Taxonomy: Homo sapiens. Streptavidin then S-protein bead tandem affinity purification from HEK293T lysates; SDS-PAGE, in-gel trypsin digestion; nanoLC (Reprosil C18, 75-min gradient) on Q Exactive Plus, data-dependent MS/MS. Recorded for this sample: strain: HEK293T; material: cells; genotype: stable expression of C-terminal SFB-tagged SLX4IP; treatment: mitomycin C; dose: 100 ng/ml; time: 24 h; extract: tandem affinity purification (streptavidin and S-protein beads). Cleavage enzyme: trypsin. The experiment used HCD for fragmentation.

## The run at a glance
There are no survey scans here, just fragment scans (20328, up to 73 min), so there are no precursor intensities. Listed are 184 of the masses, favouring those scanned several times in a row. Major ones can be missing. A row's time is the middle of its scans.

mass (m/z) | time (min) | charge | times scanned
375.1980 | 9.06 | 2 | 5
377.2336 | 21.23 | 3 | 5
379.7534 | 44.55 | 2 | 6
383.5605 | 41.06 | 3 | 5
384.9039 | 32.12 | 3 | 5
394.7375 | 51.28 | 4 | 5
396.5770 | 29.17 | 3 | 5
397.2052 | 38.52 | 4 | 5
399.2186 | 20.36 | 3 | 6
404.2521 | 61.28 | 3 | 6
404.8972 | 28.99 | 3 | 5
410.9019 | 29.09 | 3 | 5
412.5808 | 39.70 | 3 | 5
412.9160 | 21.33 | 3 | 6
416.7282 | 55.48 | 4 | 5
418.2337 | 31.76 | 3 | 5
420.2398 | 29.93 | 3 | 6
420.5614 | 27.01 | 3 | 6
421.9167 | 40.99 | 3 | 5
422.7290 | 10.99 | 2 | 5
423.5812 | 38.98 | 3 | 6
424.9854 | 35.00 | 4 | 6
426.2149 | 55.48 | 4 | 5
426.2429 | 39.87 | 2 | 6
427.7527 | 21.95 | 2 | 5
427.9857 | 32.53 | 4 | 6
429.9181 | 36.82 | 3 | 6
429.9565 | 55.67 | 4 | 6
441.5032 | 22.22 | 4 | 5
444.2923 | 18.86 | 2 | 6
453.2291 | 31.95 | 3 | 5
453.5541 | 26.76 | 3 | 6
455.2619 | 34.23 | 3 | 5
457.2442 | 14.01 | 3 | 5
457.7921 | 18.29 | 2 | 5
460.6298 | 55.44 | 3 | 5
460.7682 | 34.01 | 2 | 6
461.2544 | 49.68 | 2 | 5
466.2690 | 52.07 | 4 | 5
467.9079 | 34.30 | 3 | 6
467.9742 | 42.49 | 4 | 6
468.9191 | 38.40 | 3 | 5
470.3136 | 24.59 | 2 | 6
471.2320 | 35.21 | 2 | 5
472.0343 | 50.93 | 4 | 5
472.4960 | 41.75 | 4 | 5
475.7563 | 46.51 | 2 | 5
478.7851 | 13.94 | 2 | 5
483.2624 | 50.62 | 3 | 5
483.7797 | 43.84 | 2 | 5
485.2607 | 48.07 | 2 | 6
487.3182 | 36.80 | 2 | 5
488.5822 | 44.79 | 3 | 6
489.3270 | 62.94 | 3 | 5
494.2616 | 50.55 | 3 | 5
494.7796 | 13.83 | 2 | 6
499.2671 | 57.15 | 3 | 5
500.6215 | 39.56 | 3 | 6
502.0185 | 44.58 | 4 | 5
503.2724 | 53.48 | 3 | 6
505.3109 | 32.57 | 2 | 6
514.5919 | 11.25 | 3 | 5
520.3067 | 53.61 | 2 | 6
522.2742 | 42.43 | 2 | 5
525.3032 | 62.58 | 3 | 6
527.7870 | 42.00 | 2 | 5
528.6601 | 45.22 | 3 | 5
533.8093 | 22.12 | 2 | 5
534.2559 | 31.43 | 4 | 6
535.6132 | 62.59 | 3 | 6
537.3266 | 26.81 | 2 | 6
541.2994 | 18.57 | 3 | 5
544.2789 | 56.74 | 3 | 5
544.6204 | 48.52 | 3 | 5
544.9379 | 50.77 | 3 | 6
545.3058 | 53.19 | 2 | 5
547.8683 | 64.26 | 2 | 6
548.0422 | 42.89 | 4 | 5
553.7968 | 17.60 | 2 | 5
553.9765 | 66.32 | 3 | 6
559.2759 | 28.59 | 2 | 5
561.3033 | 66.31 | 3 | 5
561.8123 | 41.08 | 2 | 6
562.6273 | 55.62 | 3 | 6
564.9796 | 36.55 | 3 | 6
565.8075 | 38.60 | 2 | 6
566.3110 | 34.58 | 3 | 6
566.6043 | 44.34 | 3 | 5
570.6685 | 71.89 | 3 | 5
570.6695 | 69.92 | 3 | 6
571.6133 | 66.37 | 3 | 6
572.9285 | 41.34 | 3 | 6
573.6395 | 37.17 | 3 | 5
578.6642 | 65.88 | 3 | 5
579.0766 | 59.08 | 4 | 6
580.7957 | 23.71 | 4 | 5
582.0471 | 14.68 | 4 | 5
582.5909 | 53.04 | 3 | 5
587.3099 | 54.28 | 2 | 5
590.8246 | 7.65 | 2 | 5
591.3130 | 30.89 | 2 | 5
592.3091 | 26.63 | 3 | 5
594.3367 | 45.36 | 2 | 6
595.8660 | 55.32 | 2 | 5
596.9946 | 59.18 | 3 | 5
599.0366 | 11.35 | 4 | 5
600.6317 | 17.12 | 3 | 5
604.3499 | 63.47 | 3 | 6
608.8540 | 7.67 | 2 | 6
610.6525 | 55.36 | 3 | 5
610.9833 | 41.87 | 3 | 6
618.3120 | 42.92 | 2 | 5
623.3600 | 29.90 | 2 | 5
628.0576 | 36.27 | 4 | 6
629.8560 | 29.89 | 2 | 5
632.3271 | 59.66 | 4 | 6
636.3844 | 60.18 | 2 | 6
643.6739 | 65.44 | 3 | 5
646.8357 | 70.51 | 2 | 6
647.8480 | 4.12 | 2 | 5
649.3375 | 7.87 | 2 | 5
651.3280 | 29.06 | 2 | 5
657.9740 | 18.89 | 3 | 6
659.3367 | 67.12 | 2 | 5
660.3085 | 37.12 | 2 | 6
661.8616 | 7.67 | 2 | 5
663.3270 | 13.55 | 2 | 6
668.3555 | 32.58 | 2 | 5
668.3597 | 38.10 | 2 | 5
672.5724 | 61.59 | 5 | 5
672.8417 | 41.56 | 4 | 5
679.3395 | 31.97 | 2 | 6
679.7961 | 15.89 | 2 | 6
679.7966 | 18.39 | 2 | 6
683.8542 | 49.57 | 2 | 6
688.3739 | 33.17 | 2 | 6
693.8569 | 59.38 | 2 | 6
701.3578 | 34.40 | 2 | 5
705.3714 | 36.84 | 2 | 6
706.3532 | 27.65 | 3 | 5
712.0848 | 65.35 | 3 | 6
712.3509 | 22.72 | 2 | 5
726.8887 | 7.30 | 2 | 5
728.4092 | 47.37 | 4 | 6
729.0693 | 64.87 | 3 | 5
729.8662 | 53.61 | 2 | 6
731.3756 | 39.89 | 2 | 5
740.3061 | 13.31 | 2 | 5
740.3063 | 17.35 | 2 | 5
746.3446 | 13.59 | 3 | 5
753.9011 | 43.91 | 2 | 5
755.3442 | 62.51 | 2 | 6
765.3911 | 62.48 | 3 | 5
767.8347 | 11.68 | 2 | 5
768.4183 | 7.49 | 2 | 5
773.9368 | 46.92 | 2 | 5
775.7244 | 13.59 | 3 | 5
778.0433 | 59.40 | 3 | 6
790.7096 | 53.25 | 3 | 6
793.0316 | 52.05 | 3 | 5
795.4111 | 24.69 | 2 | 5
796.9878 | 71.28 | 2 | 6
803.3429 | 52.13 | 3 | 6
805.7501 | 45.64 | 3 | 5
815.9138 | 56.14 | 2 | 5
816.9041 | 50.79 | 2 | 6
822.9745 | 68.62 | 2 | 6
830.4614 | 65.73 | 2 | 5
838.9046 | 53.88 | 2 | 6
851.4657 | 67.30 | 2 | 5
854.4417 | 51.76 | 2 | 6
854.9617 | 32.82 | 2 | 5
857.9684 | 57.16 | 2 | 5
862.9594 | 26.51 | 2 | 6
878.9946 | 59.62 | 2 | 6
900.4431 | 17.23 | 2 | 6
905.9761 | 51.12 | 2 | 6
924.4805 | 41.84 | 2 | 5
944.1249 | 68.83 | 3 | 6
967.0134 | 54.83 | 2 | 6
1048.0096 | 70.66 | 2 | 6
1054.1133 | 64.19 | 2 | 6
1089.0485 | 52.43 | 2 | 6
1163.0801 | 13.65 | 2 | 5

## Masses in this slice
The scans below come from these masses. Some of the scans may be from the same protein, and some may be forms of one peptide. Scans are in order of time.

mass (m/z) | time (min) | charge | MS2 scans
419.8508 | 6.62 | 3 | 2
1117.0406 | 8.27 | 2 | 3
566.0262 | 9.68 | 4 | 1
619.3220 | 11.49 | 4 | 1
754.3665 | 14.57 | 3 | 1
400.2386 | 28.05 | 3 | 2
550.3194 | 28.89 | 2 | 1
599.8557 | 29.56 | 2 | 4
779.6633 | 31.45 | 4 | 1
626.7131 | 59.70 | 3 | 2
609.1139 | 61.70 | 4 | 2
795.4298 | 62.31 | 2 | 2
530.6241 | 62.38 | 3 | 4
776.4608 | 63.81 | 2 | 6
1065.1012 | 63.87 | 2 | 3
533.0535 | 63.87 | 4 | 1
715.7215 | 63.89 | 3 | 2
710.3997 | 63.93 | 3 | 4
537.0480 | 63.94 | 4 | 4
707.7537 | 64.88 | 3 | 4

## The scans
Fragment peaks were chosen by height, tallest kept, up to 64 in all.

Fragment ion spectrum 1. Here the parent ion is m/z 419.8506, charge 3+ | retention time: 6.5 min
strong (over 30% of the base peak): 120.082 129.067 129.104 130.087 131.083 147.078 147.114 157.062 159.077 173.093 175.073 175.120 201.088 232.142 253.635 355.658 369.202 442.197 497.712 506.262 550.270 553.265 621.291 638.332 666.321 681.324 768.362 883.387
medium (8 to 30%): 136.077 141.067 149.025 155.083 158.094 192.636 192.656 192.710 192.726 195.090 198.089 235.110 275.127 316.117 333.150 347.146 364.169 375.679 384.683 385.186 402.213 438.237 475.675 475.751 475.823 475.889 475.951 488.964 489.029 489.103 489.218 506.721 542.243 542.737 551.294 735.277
Identified fragments: 175.120 [y1] | 232.142 [y2] | 369.202 [y3] | 506.262 [y4] | 253.635 [y4(2+)] | 621.291 [y5] | 768.362 [y6] | 384.683 [y6(2+)] | 883.387 [y7] | 442.197 [y7(2+)] | 506.721 [y8(2+)] | 542.243 [y9(2+)] | 175.073 [b2] | 158.094 [y1-17] | 375.679 [y6-18(2+)] | 497.712 [y8-18(2+)] | 157.062 [b2-18] | 147.078 [a2] | 131.083 [int. SA-28] | 141.067 [int. SA-18] | 159.077 [int. SA] | 173.093 [int. AE-28] | 195.090 [int. HG] | 201.088 [int. AE] | 275.127 [int. HH] | 316.117 [int. AED] | 120.082 [imm F]
Leading candidate: SSAEDFDHHGR
Chance of being right: 99%
Other contenders: none close
Protein: Protein SLX4IP (SLX4IP, Q5VYV7)

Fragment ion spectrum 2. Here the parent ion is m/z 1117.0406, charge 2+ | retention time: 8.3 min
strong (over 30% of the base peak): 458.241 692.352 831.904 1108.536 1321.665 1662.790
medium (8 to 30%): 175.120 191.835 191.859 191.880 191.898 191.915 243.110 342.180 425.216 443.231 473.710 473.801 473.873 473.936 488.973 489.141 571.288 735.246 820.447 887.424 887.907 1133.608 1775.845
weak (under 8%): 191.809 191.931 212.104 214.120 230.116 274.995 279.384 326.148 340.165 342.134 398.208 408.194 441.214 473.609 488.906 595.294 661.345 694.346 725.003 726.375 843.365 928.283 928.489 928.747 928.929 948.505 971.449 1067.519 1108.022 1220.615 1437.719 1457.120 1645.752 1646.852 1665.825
Identified fragments: 175.120 [y1] | 458.241 [y4] | 595.294 [y5] | 692.352 [y6] | 820.447 [y7] | 948.505 [y8] | 1133.608 [y10] | 1220.615 [y11] | 1321.665 [y12] | 661.345 [y12(2+)] | 1662.790 [y15] | 831.904 [y15(2+)] | 1067.519 [y19(2+)] | 214.120 [b2] | 342.180 [b3] | 443.231 [b4] | 571.288 [b5] | 1775.845 [b16] | 441.214 [y4-17] | 1645.752 [y15-17] | 887.424 [y16-17(2+)] | 425.216 [b4-18] | 1108.022 [p-18(2+)] | 1108.536 [p-17(2+)] | 212.104 [int. QT-18] | 230.116 [int. QT] | 243.110 [int. NQ] | 342.134 [int. PED]
Leading candidate: VNQTQPEDTSGQQKPHPGER
Chance of being right: 99%
Other contenders: none close
Protein: Protein SLX4IP (SLX4IP, Q5VYV7)

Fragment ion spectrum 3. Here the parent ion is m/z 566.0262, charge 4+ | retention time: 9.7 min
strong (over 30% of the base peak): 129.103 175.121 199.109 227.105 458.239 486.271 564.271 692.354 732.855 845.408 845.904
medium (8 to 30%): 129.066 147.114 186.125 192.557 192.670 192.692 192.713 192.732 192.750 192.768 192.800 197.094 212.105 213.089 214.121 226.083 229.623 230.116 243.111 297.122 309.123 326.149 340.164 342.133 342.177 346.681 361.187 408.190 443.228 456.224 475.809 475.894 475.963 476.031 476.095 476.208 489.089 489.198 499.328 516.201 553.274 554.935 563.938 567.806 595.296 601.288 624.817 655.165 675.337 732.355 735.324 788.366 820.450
Compared with scan 2, this peptide measures about 28.01 Da heavier. Recurring here: scan 2's b2, b3, b4, y1, y4, y5, y6 and y7. Shifted by that mass, divided by the ion's charge: scan 2's y12(2+) to 675.337, y15(2+) to 845.904.
Identified fragments: 175.121 [y1] | 361.187 [y3] | 458.239 [y4] | 229.623 [y4(2+)] | 595.296 [y5] | 692.354 [y6] | 346.681 [y6(2+)] | 820.450 [y7] | 624.817 [y11(2+)] | 675.337 [y12(2+)] | 732.855 [y13(2+)] | 845.904 [y15(2+)] | 564.271 [y15(3+)] | 214.121 [b2] | 342.177 [b3] | 443.228 [b4] | 788.366 [y14-18(2+)] | 197.094 [b2-17] | 553.274 [b5-18] | 186.125 [a2] | 199.109 [int. PE-28] | 212.105 [int. QT-18] | 227.105 [int. PE] | 230.116 [int. QT] | 243.111 [int. NQ] | 342.133 [int. PED]
Leading candidate: VNQTQPEDTS(+27.99)GQQKPHPGER
Chance of being right: 80%
Other contenders: none close
Protein: Protein SLX4IP (SLX4IP, Q5VYV7), if the peptide is right

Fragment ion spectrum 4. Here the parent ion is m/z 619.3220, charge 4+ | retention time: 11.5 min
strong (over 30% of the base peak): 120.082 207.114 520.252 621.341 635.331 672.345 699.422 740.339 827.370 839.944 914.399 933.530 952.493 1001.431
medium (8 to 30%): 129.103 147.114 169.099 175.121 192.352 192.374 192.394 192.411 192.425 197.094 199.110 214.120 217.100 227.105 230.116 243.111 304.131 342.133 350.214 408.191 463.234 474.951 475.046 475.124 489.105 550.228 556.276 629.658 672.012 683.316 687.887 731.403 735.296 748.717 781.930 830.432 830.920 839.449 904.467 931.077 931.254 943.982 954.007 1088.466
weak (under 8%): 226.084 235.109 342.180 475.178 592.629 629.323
Against scan 2, the neutral mass is about 241.19 Da heavier. Shared peaks include scan 2's b2 and b3. Shifted by that mass, divided by the ion's charge: scan 2's y4 to 699.422 (y6 here), y6 to 933.530 (y8 here), y12(2+) to 781.930 (y14(2+) here), y15(2+) to 952.493 (y17(2+) here).
Identified fragments: 147.114 [y1] | 699.422 [y6] | 350.214 [y6(2+)] | 933.530 [y8] | 687.887 [y12(2+)] | 731.403 [y13(2+)] | 781.930 [y14(2+)] | 839.449 [y15(2+)] | 952.493 [y17(2+)] | 635.331 [y17(3+)] | 214.120 [b2] | 342.180 [b3] | 129.103 [y1-18] | 830.432 [y15-18(2+)] | 943.982 [y17-17(2+)] | 197.094 [b2-17] | 342.133 [int. PED] | 839.944 [y15(2+)+i]
Leading candidate: VNQTQPEDTSGQQKPHPGERLK
Chance of being right: 90%
Other contenders: none close
Protein: Protein SLX4IP (SLX4IP, Q5VYV7)

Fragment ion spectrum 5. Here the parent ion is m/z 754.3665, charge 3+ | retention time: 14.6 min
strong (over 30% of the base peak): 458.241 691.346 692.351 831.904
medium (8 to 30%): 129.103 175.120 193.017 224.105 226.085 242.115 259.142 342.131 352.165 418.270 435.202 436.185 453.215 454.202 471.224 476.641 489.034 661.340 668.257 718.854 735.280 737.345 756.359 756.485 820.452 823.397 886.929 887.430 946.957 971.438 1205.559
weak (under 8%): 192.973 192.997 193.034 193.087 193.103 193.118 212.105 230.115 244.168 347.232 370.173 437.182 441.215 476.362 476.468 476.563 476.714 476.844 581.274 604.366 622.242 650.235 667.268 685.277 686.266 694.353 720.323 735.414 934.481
Against scan 2, the neutral mass is about 28.01 Da heavier. The peaks in common include scan 2's y1, y4, y6, y7, y12(2+) and y15(2+).
Identified fragments: 175.120 [y1] | 458.241 [y4] | 692.351 [y6] | 820.452 [y7] | 661.340 [y12(2+)] | 718.854 [y13(2+)] | 831.904 [y15(2+)] | 242.115 [b2] | 370.173 [b3] | 471.224 [b4] | 441.215 [y4-17] | 823.397 [y15-17(2+)] | 886.929 [y16-18(2+)] | 887.430 [y16-17(2+)] | 224.105 [b2-18] | 352.165 [b3-18] | 453.215 [b4-18] | 454.202 [b4-17] | 581.274 [b5-18] | 212.105 [int. QT-18] | 230.115 [int. QT] | 342.131 [int. PED]
Leading candidate: (+27.99)-VNQTQPEDTSGQQKPHPGER
Chance of being right: 85%
Other contenders: none close
Protein: Protein SLX4IP (SLX4IP, Q5VYV7)

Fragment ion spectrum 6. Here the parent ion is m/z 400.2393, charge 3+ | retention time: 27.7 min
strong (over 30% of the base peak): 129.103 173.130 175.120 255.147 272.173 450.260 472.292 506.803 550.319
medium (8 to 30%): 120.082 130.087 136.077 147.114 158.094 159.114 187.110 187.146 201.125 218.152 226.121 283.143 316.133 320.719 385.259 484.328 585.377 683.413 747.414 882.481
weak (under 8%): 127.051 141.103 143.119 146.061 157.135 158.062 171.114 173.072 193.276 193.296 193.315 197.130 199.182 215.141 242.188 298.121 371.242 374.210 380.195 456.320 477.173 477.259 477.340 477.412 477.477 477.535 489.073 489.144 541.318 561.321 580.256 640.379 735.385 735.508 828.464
Identified fragments: 175.120 [y1] | 272.173 [y2] | 371.242 [y3] | 484.328 [y4] | 320.719 [y5(2+)] | 450.260 [y8(2+)] | 506.803 [y9(2+)] | 550.319 [y10(2+)] | 187.110 [b2] | 828.464 [b8] | 158.094 [y1-17] | 255.147 [y2-17] | 882.481 [y8-17] | 541.318 [y10-18(2+)] | 159.114 [a2] | 143.119 [int. LG-28] | 171.114 [int. LG] | 173.130 [int. SL-28] | 197.130 [int. VP] | 201.125 [int. SL]
Leading candidate: VSLGSDRLVPR
Chance of being right: 99%
Other contenders: none close
Protein: Protein SLX4IP (SLX4IP, Q5VYV7)

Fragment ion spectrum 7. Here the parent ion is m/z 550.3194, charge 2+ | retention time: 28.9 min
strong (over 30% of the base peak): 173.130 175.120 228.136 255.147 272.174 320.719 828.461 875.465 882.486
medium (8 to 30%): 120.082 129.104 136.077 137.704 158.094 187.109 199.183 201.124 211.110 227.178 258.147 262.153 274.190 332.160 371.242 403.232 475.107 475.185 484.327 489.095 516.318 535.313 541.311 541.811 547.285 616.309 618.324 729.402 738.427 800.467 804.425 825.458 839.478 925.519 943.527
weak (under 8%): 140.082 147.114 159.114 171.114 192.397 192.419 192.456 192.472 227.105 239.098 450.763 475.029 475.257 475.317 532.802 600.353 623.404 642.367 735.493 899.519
Against scan 6, this peptide measures about 99.07 Da lighter. The peaks in common include that scan's y1, y2, y3, y4 and y5(2+). Moved by the same mass: that scan's b8 to 729.402 (b7 here).
Identified fragments: 175.120 [y1] | 272.174 [y2] | 371.242 [y3] | 484.327 [y4] | 320.719 [y5(2+)] | 899.519 [y8] | 201.124 [b2] | 258.147 [b3] | 616.309 [b6] | 729.402 [b7] | 828.461 [b8] | 925.519 [b9] | 158.094 [y1-17] | 255.147 [y2-17] | 623.404 [y5-17] | 738.427 [y6-17] | 825.458 [y7-17] | 882.486 [y8-17] | 173.130 [a2] | 800.467 [a8] | 541.311 [p-18(2+)] | 541.811 [p-17(2+)] | 171.114 [int. LG]
Leading candidate: SLGSDRLVPR
Chance of being right: 99%
Other contenders: none close
Protein: Protein SLX4IP (SLX4IP, Q5VYV7)

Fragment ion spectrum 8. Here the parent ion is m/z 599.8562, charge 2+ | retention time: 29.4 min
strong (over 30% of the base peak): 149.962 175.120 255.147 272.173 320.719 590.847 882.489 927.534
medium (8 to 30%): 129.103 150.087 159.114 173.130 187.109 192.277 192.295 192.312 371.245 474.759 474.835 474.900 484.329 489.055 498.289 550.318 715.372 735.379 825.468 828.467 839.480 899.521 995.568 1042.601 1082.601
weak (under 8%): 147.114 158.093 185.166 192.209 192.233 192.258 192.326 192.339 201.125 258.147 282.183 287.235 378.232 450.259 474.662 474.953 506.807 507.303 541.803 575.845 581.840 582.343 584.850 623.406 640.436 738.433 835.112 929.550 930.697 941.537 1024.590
Same neutral mass as scan 6, in a different charge state, but 2 min later. Shared peaks include scan 6's y1, y2, y3, y4, y5(2+), y8(2+), y9(2+) and y10(2+).
Identified fragments: 175.120 [y1] | 272.173 [y2] | 371.245 [y3] | 484.329 [y4] | 640.436 [y5] | 320.719 [y5(2+)] | 378.232 [y6(2+)] | 899.521 [y8] | 450.259 [y8(2+)] | 506.807 [y9(2+)] | 550.318 [y10(2+)] | 187.109 [b2] | 715.372 [b7] | 828.467 [b8] | 927.534 [b9] | 1024.590 [b10] | 158.093 [y1-17] | 255.147 [y2-17] | 623.406 [y5-17] | 738.433 [y6-17] | 825.468 [y7-17] | 882.489 [y8-17] | 995.568 [y9-17] | 498.289 [y9-17(2+)] | 1082.601 [y10-17] | 541.803 [y10-17(2+)] | 282.183 [b3-18] | 159.114 [a2] | 590.847 [p-18(2+)] | 173.130 [int. SL-28] | 201.125 [int. SL] | 258.147 [int. SLG]
Leading candidate: VSLGSDRLVPR
Chance of being right: 99%
Other contenders: none close
Protein: Protein SLX4IP (SLX4IP, Q5VYV7)

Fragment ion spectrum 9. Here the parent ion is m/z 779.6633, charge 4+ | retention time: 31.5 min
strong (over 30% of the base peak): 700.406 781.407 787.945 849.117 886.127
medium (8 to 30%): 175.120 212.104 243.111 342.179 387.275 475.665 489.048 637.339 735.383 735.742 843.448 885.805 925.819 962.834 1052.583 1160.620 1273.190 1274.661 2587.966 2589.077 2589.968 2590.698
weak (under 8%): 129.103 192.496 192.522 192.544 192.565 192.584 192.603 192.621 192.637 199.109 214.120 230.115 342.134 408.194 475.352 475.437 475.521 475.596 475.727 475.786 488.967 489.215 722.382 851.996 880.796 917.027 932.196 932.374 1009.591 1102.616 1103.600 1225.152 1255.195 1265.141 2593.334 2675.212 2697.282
Identified fragments: 175.120 [y1] | 787.945 [y14(2+)] | 851.996 [y15(2+)] | 1102.616 [y20(2+)] | 1273.190 [y23(2+)] | 849.117 [y23(3+)] | 214.120 [b2] | 342.179 [b3]
Leading candidate: VNQTQPEDTSGQQKPHPGE(+14.02)RLKTGLLSR
Chance of being right: 10%
Other contenders: VNQTQPEDTSGQQK(+14.02)PHPGERLKTGLLSR [10%]; VNQTQPEDTSGQQKPHPGERLK(+14.02)TGLLSR [10%]; VNQTQPEDTSGQQKPHPGER(+14.02)LKTGLLSR [5%]
Positional isomers that this scan does not fully resolve.
Protein: Protein SLX4IP (SLX4IP, Q5VYV7), if the peptide is right

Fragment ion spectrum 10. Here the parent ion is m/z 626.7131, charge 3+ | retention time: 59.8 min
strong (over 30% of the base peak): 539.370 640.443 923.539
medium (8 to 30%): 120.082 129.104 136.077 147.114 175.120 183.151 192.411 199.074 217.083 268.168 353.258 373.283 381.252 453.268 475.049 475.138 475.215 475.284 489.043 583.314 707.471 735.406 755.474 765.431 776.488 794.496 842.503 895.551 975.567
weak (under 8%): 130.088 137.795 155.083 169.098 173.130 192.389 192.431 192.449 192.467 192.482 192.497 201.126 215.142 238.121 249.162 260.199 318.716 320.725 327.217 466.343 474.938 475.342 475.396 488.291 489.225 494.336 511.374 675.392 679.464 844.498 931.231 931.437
Identified fragments: 147.114 [y1] | 260.199 [y2] | 373.283 [y3] | 640.443 [y6] | 320.725 [y6(2+)] | 755.474 [y7] | 842.503 [y8] | 327.217 [b3] | 539.370 [b5] | 318.716 [b6(2+)] | 794.496 [b8] | 923.539 [b9] | 129.104 [y1-18] | 130.088 [y1-17] | 776.488 [b8-18] | 453.268 [b9-18(2+)] | 511.374 [a5] | 155.083 [int. PG] | 169.098 [int. PA] | 173.130 [int. LS-28] | 199.074 [int. SE-18] | 201.126 [int. LS] | 217.083 [int. SE] | 268.168 [int. PGL] | 381.252 [int. VLPA] | 494.336 [int. PGLLL]
Leading candidate: AVRVLPASELSDPGLLLK
Chance of being right: 99%
Other contenders: none close
Protein: Protein SLX4IP (SLX4IP, Q5VYV7)

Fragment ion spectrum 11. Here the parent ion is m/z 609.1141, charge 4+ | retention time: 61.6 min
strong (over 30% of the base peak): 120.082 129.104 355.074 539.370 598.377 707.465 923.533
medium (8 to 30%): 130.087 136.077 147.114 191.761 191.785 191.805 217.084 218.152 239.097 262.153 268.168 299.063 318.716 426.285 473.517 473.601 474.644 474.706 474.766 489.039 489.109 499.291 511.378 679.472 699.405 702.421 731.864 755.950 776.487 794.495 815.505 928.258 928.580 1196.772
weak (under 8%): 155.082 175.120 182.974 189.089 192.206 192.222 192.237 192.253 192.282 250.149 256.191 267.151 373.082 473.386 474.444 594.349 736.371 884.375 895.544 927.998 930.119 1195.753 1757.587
Compared with scan 10, this peptide measures about 555.31 Da heavier. The peaks in common include scan 10's b5, b6(2+), b8, b9 and y1. Shifted by that mass, divided by the ion's charge: scan 10's y2 to 815.505 (y7 here), y3 to 928.580 (y8 here), y6 to 1195.753 (y11 here), y6(2+) to 598.377 (y11(2+) here).
Identified fragments: 147.114 [y1] | 218.152 [y2] | 702.421 [y6] | 815.505 [y7] | 928.580 [y8] | 1195.753 [y11] | 598.377 [y11(2+)] | 699.405 [y13(2+)] | 755.950 [y14(2+)] | 426.285 [b4] | 539.370 [b5] | 318.716 [b6(2+)] | 707.465 [b7] | 794.495 [b8] | 923.533 [b9] | 129.104 [y1-18] | 130.087 [y1-17] | 776.487 [b8-18] | 511.378 [a5] | 895.544 [a9] | 155.082 [int. PG] | 189.089 [int. SE-28] | 217.084 [int. SE] | 268.168 [int. PGL]
Leading candidate: AVRVLPASELSDPGLLLKQDLAK
Chance of being right: 99%
Other contenders: none close
Protein: Protein SLX4IP (SLX4IP, Q5VYV7)

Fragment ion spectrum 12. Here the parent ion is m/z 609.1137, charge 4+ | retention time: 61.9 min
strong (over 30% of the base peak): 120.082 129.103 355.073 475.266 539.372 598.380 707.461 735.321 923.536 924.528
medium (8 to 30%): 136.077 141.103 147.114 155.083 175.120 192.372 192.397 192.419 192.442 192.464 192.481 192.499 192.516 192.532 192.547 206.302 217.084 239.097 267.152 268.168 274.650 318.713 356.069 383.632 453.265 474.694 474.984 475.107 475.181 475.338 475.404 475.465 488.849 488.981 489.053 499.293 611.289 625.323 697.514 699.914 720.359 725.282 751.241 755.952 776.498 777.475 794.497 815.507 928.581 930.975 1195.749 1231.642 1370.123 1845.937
Same precursor as scan 11 and at about the same time. The peaks in common include scan 11's b8, b9, y1, y7, y8, y11, y11(2+) and y14(2+).
Identified fragments: 147.114 [y1] | 815.507 [y7] | 928.581 [y8] | 1195.749 [y11] | 598.380 [y11(2+)] | 755.952 [y14(2+)] | 539.372 [b5] | 318.713 [b6(2+)] | 707.461 [b7] | 794.497 [b8] | 923.536 [b9] | 129.103 [y1-18] | 777.475 [b8-17] | 453.265 [b9-18(2+)] | 268.168 [int. PGL]
Leading candidate: AVRVLPASELSDPGLLLKQDLAK
Chance of being right: 90%
Other contenders: none close
Protein: Protein SLX4IP (SLX4IP, Q5VYV7)

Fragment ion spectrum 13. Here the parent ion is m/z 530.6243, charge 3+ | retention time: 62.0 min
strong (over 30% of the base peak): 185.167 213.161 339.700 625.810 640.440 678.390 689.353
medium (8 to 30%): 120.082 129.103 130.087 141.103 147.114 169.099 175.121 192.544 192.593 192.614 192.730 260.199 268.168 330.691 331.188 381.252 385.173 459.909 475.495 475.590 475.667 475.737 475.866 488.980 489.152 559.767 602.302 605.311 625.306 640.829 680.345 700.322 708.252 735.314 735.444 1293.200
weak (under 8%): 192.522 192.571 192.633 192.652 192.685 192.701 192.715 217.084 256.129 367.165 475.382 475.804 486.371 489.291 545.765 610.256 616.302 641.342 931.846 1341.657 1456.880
Relative to scan 10, the neutral mass is about 288.27 Da lighter. Recurring here: that scan's y1, y2 and y6.
Identified fragments: 147.114 [y1] | 260.199 [y2] | 486.371 [y4] | 640.440 [y6] | 605.311 [y11(2+)] | 640.829 [y12(2+)] | 689.353 [y13(2+)] | 459.909 [y13(3+)] | 213.161 [b2] | 381.252 [b4] | 129.103 [y1-18] | 130.087 [y1-17] | 680.345 [y13-18(2+)] | 185.167 [a2] | 256.129 [int. PAS] | 268.168 [int. PGL]
Leading candidate: VLPASELSDPGLLLK with a calcium ion in place of two protons (+37.947 Da); the site is not settled
Chance of being right: 90%
Other contenders: none close
Protein: Protein SLX4IP (SLX4IP, Q5VYV7)

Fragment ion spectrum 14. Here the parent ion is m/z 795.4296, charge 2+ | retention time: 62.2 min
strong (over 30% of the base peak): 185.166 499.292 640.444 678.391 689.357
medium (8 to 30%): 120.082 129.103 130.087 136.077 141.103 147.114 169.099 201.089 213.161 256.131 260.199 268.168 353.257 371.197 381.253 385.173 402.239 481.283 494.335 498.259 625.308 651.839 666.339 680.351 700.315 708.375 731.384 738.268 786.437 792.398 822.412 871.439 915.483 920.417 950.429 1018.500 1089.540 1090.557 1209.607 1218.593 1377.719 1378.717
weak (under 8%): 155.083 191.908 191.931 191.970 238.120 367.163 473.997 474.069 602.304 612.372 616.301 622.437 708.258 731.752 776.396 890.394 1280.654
Identified fragments: 147.114 [y1] | 260.199 [y2] | 640.444 [y6] | 1209.607 [y11] | 1280.654 [y12] | 1377.719 [y13] | 689.357 [y13(2+)] | 213.161 [b2] | 381.253 [b4] | 950.429 [b9] | 129.103 [y1-18] | 130.087 [y1-17] | 776.396 [y7-17] | 680.351 [y13-18(2+)] | 185.166 [a2] | 353.257 [a4] | 786.437 [p-18(2+)] | 238.120 [int. PAS-18] | 256.131 [int. PAS] | 268.168 [int. PGL] | 385.173 [int. PASE] | 494.335 [int. PGLLL] | 498.259 [int. PASEL] | 1378.717 [y13+i]
Leading candidate: VLPASELSDPGLLLK, carrying a calcium ion in place of two protons (+37.947 Da) at an undetermined site
Chance of being right: 40%
Other contenders: none close
Protein: Protein SLX4IP (SLX4IP, Q5VYV7), if the peptide is right

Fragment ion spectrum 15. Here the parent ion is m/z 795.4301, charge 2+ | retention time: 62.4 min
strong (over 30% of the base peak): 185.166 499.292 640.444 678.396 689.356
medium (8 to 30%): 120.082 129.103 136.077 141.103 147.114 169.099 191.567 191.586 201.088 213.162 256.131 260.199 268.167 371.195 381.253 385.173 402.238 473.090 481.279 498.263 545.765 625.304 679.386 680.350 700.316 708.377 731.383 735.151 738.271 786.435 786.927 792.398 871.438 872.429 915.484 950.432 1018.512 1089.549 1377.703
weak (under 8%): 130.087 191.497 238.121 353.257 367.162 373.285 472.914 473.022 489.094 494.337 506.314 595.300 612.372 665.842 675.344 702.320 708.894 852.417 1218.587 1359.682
Identified fragments: 147.114 [y1] | 260.199 [y2] | 373.285 [y3] | 640.444 [y6] | 1377.703 [y13] | 689.356 [y13(2+)] | 213.162 [b2] | 381.253 [b4] | 950.432 [b9] | 129.103 [y1-18] | 130.087 [y1-17] | 1359.682 [y13-18] | 680.350 [y13-18(2+)] | 185.166 [a2] | 353.257 [a4] | 786.435 [p-18(2+)] | 786.927 [p-17(2+)] | 238.121 [int. PAS-18] | 256.131 [int. PAS] | 268.167 [int. PGL] | 385.173 [int. PASE] | 494.337 [int. PGLLL] | 498.263 [int. PASEL]
Leading candidate: VLPASELSDPGLLLK and a calcium ion in place of two protons (+37.947 Da), position not fixed by the fragments
Chance of being right: 40%
Other contenders: none close
Protein: Protein SLX4IP (SLX4IP, Q5VYV7), if the peptide is right

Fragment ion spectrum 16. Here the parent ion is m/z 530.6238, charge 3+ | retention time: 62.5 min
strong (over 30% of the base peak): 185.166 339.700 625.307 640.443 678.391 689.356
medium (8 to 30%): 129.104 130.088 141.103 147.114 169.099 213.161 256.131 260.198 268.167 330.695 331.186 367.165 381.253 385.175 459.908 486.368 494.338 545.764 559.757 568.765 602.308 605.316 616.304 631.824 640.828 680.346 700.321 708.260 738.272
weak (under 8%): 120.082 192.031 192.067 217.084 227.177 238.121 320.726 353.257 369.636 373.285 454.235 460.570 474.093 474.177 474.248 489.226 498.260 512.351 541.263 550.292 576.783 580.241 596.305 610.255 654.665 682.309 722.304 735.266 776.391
The same precursor as scan 13. The peaks in common include scan 13's y1, y2, y4, y6, y11(2+), y12(2+), y13(2+) and y13(3+).
Identified fragments: 147.114 [y1] | 260.198 [y2] | 373.285 [y3] | 486.368 [y4] | 640.443 [y6] | 320.726 [y6(2+)] | 605.316 [y11(2+)] | 640.828 [y12(2+)] | 689.356 [y13(2+)] | 459.908 [y13(3+)] | 213.161 [b2] | 381.253 [b4] | 129.104 [y1-18] | 130.088 [y1-17] | 596.305 [y11-18(2+)] | 631.824 [y12-18(2+)] | 680.346 [y13-18(2+)] | 185.166 [a2] | 353.257 [a4] | 141.103 [int. PA-28] | 169.099 [int. PA] | 227.177 [int. LL] | 238.121 [int. PAS-18] | 256.131 [int. PAS] | 268.167 [int. PGL] | 494.338 [int. PGLLL]
Leading candidate: VLPASELSDPGLLLK, carrying a calcium ion in place of two protons (+37.947 Da) at an undetermined site
Chance of being right: 90%
Other contenders: none close
Protein: Protein SLX4IP (SLX4IP, Q5VYV7)

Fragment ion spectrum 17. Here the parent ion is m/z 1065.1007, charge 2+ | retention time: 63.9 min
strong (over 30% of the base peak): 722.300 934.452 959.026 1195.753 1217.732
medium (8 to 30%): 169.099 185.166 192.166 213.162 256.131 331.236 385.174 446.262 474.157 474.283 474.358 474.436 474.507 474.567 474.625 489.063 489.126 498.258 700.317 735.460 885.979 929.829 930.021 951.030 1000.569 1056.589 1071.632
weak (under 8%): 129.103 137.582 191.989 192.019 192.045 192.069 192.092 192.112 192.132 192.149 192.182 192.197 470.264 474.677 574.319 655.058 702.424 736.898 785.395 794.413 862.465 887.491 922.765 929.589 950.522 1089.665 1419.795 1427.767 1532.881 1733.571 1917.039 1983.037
Identified fragments: 331.236 [y3] | 446.262 [y4] | 574.319 [y5] | 702.424 [y6] | 1195.753 [y11] | 1419.795 [y13] | 1532.881 [y14] | 1917.039 [y18] | 959.026 [y18(2+)] | 213.162 [b2] | 934.452 [b9] | 1427.767 [b14] | 129.103 [y1-18] | 950.522 [y18-17(2+)] | 185.166 [a2] | 1056.589 [p-17(2+)] | 256.131 [int. PAS] | 385.174 [int. PASE] | 498.258 [int. PASEL] | 951.030 [y18-17(2+)+i]
Leading candidate: VLPASELSDPGLLLKQDLAK plus a sodium ion in place of a proton (+21.982 Da), site not determined
Chance of being right: 40%
Other contenders: none close
Protein: Protein SLX4IP (SLX4IP, Q5VYV7), if the peptide is right

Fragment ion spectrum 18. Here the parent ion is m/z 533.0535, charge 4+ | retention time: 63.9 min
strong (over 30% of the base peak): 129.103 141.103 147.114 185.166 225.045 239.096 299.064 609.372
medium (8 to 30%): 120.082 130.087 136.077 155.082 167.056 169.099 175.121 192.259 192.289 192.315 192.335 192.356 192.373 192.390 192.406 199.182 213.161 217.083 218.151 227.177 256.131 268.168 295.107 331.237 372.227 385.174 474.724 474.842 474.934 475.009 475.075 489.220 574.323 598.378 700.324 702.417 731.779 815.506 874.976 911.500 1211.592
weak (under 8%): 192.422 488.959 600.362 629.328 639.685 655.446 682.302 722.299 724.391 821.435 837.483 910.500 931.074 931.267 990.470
Against scan 12, this peptide measures about 304.24 Da lighter. Shared peaks include scan 12's y1, y7 and y11(2+).
Identified fragments: 147.114 [y1] | 218.151 [y2] | 331.237 [y3] | 574.323 [y5] | 702.417 [y6] | 815.506 [y7] | 598.378 [y11(2+)] | 874.976 [y16(2+)] | 910.500 [y17(2+)] | 639.685 [y18(3+)] | 213.161 [b2] | 129.103 [y1-18] | 130.087 [y1-17] | 185.166 [a2] | 256.131 [int. PAS] | 268.168 [int. PGL]
Leading candidate: VLPASELSDPGLLLKQDLAK, carrying a sodium ion in place of a proton (+21.982 Da) at an undetermined site
Chance of being right: 90%
Other contenders: none close
Protein: Protein SLX4IP (SLX4IP, Q5VYV7)

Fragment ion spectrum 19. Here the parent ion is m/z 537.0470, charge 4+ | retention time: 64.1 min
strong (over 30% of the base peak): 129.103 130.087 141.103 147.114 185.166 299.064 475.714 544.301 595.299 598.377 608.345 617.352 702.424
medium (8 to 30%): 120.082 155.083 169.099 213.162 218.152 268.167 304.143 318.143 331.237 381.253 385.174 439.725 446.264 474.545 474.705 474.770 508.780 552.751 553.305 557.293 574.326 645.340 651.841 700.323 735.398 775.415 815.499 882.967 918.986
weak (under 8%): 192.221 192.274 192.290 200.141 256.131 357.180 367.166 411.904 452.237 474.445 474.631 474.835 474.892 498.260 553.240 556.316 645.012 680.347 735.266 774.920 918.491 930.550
Against scan 13, the neutral mass is about 555.31 Da heavier. Shared peaks include that scan's b2, b4 and y1. Moved by the same mass, divided by the ion's charge: that scan's y2 to 815.499 (y7 here), y11(2+) to 882.967 (y16(2+) here), y12(2+) to 918.491 (y17(2+) here), y13(3+) to 645.012 (y18(3+) here).
Identified fragments: 147.114 [y1] | 218.152 [y2] | 331.237 [y3] | 446.264 [y4] | 574.326 [y5] | 702.424 [y6] | 815.499 [y7] | 598.377 [y11(2+)] | 774.920 [y14(2+)] | 882.967 [y16(2+)] | 918.491 [y17(2+)] | 645.012 [y18(3+)] | 213.162 [b2] | 381.253 [b4] | 129.103 [y1-18] | 130.087 [y1-17] | 200.141 [y2-18] | 556.316 [y5-18] | 557.293 [y5-17] | 185.166 [a2] | 256.131 [int. PAS] | 268.167 [int. PGL] | 357.180 [int. QDL] | 385.174 [int. PASE] | 498.260 [int. PASEL]
Leading candidate: VLPASELSDPGLLLKQDLAK, carrying a calcium ion in place of two protons (+37.947 Da) at an undetermined site
Chance of being right: 90%
Other contenders: none close
Protein: Protein SLX4IP (SLX4IP, Q5VYV7)

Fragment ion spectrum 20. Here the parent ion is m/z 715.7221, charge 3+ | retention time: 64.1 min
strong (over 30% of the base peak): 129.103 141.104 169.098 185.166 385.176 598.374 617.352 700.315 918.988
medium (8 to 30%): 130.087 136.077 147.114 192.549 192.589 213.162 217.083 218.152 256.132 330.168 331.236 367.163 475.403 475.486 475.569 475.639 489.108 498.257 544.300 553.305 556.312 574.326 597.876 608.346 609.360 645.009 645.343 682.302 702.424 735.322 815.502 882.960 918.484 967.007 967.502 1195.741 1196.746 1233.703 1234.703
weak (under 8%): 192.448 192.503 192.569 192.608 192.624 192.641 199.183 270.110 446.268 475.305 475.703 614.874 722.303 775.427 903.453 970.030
The same neutral mass as scan 19, in a different charge state and at about the same time. A modification may sit on another residue here, which would move the fragments between the two sites. The peaks in common include that scan's y4, y5, y6, y7, y11(2+), y16(2+), y17(2+) and y18(3+).
Identified fragments: 147.114 [y1] | 218.152 [y2] | 331.236 [y3] | 446.268 [y4] | 574.326 [y5] | 702.424 [y6] | 815.502 [y7] | 1195.741 [y11] | 598.374 [y11(2+)] | 882.960 [y16(2+)] | 918.484 [y17(2+)] | 967.007 [y18(2+)] | 645.009 [y18(3+)] | 213.162 [b2] | 129.103 [y1-18] | 130.087 [y1-17] | 556.312 [y5-18] | 185.166 [a2] | 256.132 [int. PAS] | 270.110 [int. DPG] | 918.988 [y17(2+)+i] | 967.502 [y18(2+)+i]
Leading candidate: VLPASELSDPGLLLKQDLAK plus a calcium ion in place of two protons (+37.947 Da), site not determined
Chance of being right: 90%
Other contenders: none close
Protein: Protein SLX4IP (SLX4IP, Q5VYV7)

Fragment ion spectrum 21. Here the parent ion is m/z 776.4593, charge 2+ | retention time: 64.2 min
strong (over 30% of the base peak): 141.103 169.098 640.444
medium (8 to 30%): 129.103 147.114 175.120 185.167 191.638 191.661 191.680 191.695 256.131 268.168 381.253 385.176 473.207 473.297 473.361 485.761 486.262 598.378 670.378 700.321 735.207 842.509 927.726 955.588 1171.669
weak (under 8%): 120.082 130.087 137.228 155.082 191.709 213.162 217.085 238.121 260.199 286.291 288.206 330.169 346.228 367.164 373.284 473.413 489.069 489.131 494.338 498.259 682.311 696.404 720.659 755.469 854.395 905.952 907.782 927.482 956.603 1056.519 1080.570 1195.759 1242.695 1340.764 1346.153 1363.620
Compared with scan 16, this peptide measures about 37.95 Da lighter. Recurring here: that scan's b2, b4, y1, y2, y3 and y6. Moved by the same mass, divided by the ion's charge: that scan's y13(2+) to 670.378.
Identified fragments: 147.114 [y1] | 260.199 [y2] | 373.284 [y3] | 640.444 [y6] | 755.469 [y7] | 842.509 [y8] | 955.588 [y9] | 1171.669 [y11] | 1242.695 [y12] | 670.378 [y13(2+)] | 213.162 [b2] | 381.253 [b4] | 129.103 [y1-18] | 130.087 [y1-17] | 185.167 [a2] | 238.121 [int. PAS-18] | 256.131 [int. PAS] | 268.168 [int. PGL] | 330.169 [int. SEL] | 385.176 [int. PASE] | 494.338 [int. PGLLL] | 498.259 [int. PASEL]
Leading candidate: VLPASELSDPGLLLK
Chance of being right: 99%
Other contenders: none close
Protein: Protein SLX4IP (SLX4IP, Q5VYV7)

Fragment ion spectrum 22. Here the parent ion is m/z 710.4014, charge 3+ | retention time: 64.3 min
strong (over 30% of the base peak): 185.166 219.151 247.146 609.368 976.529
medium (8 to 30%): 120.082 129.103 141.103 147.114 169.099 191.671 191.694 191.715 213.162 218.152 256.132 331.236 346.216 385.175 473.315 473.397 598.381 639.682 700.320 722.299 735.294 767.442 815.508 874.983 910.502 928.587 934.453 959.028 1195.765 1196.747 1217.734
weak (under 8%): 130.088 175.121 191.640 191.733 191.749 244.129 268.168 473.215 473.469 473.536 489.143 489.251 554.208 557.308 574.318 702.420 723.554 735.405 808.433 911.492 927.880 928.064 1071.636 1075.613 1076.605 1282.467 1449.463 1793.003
Same neutral mass as scan 18, in a different charge state and at about the same time. Recurring here: that scan's y2, y3, y5, y6, y7, y11(2+), y16(2+) and y17(2+).
Identified fragments: 147.114 [y1] | 218.152 [y2] | 331.236 [y3] | 574.318 [y5] | 702.420 [y6] | 815.508 [y7] | 928.587 [y8] | 1195.765 [y11] | 598.381 [y11(2+)] | 874.983 [y16(2+)] | 910.502 [y17(2+)] | 959.028 [y18(2+)] | 213.162 [b2] | 934.453 [b9] | 129.103 [y1-18] | 130.088 [y1-17] | 185.166 [a2] | 256.132 [int. PAS] | 268.168 [int. PGL]
Leading candidate: VLPASELSDPGLLLKQDLAK with a sodium ion in place of a proton (+21.982 Da); the site is not settled
Chance of being right: 90%
Other contenders: none close
Protein: Protein SLX4IP (SLX4IP, Q5VYV7)

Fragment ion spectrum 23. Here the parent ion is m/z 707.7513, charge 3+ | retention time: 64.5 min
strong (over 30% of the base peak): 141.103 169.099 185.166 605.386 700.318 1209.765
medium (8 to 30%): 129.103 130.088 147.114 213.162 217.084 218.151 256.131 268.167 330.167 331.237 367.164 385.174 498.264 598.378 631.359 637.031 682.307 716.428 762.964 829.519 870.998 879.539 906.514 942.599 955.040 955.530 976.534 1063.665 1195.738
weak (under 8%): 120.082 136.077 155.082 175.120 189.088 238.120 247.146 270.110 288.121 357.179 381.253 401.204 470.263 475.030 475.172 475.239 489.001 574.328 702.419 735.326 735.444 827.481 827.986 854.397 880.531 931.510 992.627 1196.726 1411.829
Against scan 22, this peptide measures about 7.95 Da lighter. The peaks in common include that scan's b2, y1, y2, y3 and y5. Moved by the same mass, divided by the ion's charge: scan 22's y16(2+) to 870.998, y17(2+) to 906.514, y18(2+) to 955.040.
Identified fragments: 147.114 [y1] | 218.151 [y2] | 331.237 [y3] | 574.328 [y5] | 716.428 [y6] | 829.519 [y7] | 942.599 [y8] | 1209.765 [y11] | 605.386 [y11(2+)] | 1411.829 [y13] | 762.964 [y14(2+)] | 827.481 [y15(2+)] | 870.998 [y16(2+)] | 906.514 [y17(2+)] | 955.040 [y18(2+)] | 637.031 [y18(3+)] | 213.162 [b2] | 381.253 [b4] | 129.103 [y1-18] | 130.088 [y1-17] | 185.166 [a2] | 141.103 [int. PA-28] | 155.082 [int. PG] | 169.099 [int. PA] | 189.088 [int. SE-28] | 217.084 [int. SE] | 238.120 [int. PAS-18] | 256.131 [int. PAS] | 268.167 [int. PGL] | 270.110 [int. DPG] | 288.121 [int. ASE] | 330.167 [int. SEL] | 357.179 [int. QDL] | 385.174 [int. PASE] | 401.204 [int. ASEL] | 827.986 [y15(2+)+i]
Leading candidate: VLPASELSDPGLLLK(+14.02)QDLAK
Chance of being right: 85%
Other contenders: none close
Protein: Protein SLX4IP (SLX4IP, Q5VYV7)

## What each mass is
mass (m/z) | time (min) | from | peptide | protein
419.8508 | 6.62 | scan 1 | SSAEDFDHHGR | SLX4IP
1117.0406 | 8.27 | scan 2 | VNQTQPEDTSGQQKPHPGER | SLX4IP
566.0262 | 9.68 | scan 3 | VNQTQPEDTS(+27.99)GQQKPHPGER (uncertain) | SLX4IP, if the peptide is right
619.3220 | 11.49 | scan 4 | VNQTQPEDTSGQQKPHPGERLK | SLX4IP
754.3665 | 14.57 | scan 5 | (+27.99)-VNQTQPEDTSGQQKPHPGER | SLX4IP
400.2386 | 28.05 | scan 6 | VSLGSDRLVPR | SLX4IP
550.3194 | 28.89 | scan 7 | SLGSDRLVPR | SLX4IP
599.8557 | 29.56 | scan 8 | VSLGSDRLVPR | SLX4IP
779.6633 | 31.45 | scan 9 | VNQTQPEDTSGQQKPHPGE(+14.02)RLKTGLLSR (only a guess) | SLX4IP, if the peptide is right
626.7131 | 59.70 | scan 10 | AVRVLPASELSDPGLLLK | SLX4IP
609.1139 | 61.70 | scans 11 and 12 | AVRVLPASELSDPGLLLKQDLAK | SLX4IP
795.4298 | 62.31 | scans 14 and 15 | VLPASELSDPGLLLK, carrying a calcium ion in place of two protons (+37.947 Da) at an undetermined site (only a guess) | SLX4IP, if the peptide is right
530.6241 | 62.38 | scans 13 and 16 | VLPASELSDPGLLLK with a calcium ion in place of two protons (+37.947 Da) (unlocalised) | SLX4IP
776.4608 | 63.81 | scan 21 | VLPASELSDPGLLLK | SLX4IP
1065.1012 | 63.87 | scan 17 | VLPASELSDPGLLLKQDLAK plus a sodium ion in place of a proton (+21.982 Da), site not determined (only a guess) | SLX4IP, if the peptide is right
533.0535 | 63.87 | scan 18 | VLPASELSDPGLLLKQDLAK and a sodium ion in place of a proton (+21.982 Da), position not fixed by the fragments | SLX4IP
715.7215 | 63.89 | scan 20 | VLPASELSDPGLLLKQDLAK with a calcium ion in place of two protons (+37.947 Da) (unlocalised) | SLX4IP
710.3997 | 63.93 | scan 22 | VLPASELSDPGLLLKQDLAK with a sodium ion in place of a proton (+21.982 Da) (unlocalised) | SLX4IP
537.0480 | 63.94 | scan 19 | VLPASELSDPGLLLKQDLAK plus a calcium ion in place of two protons (+37.947 Da), site not determined | SLX4IP
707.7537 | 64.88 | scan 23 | VLPASELSDPGLLLK(+14.02)QDLAK | SLX4IP

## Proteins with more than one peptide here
- Scans 1, 2, 4, 5, 6, 7, 8, 10, 11, 12, 13, 16, 18, 19, 20, 21, 22 and 23: 9 peptides of Protein SLX4IP (SLX4IP, Q5VYV7). These scans cover residues 243-264, 300-321 and 330-352 of its 408 residues. Scans 3, 9, 14, 15 and 17 may belong here too.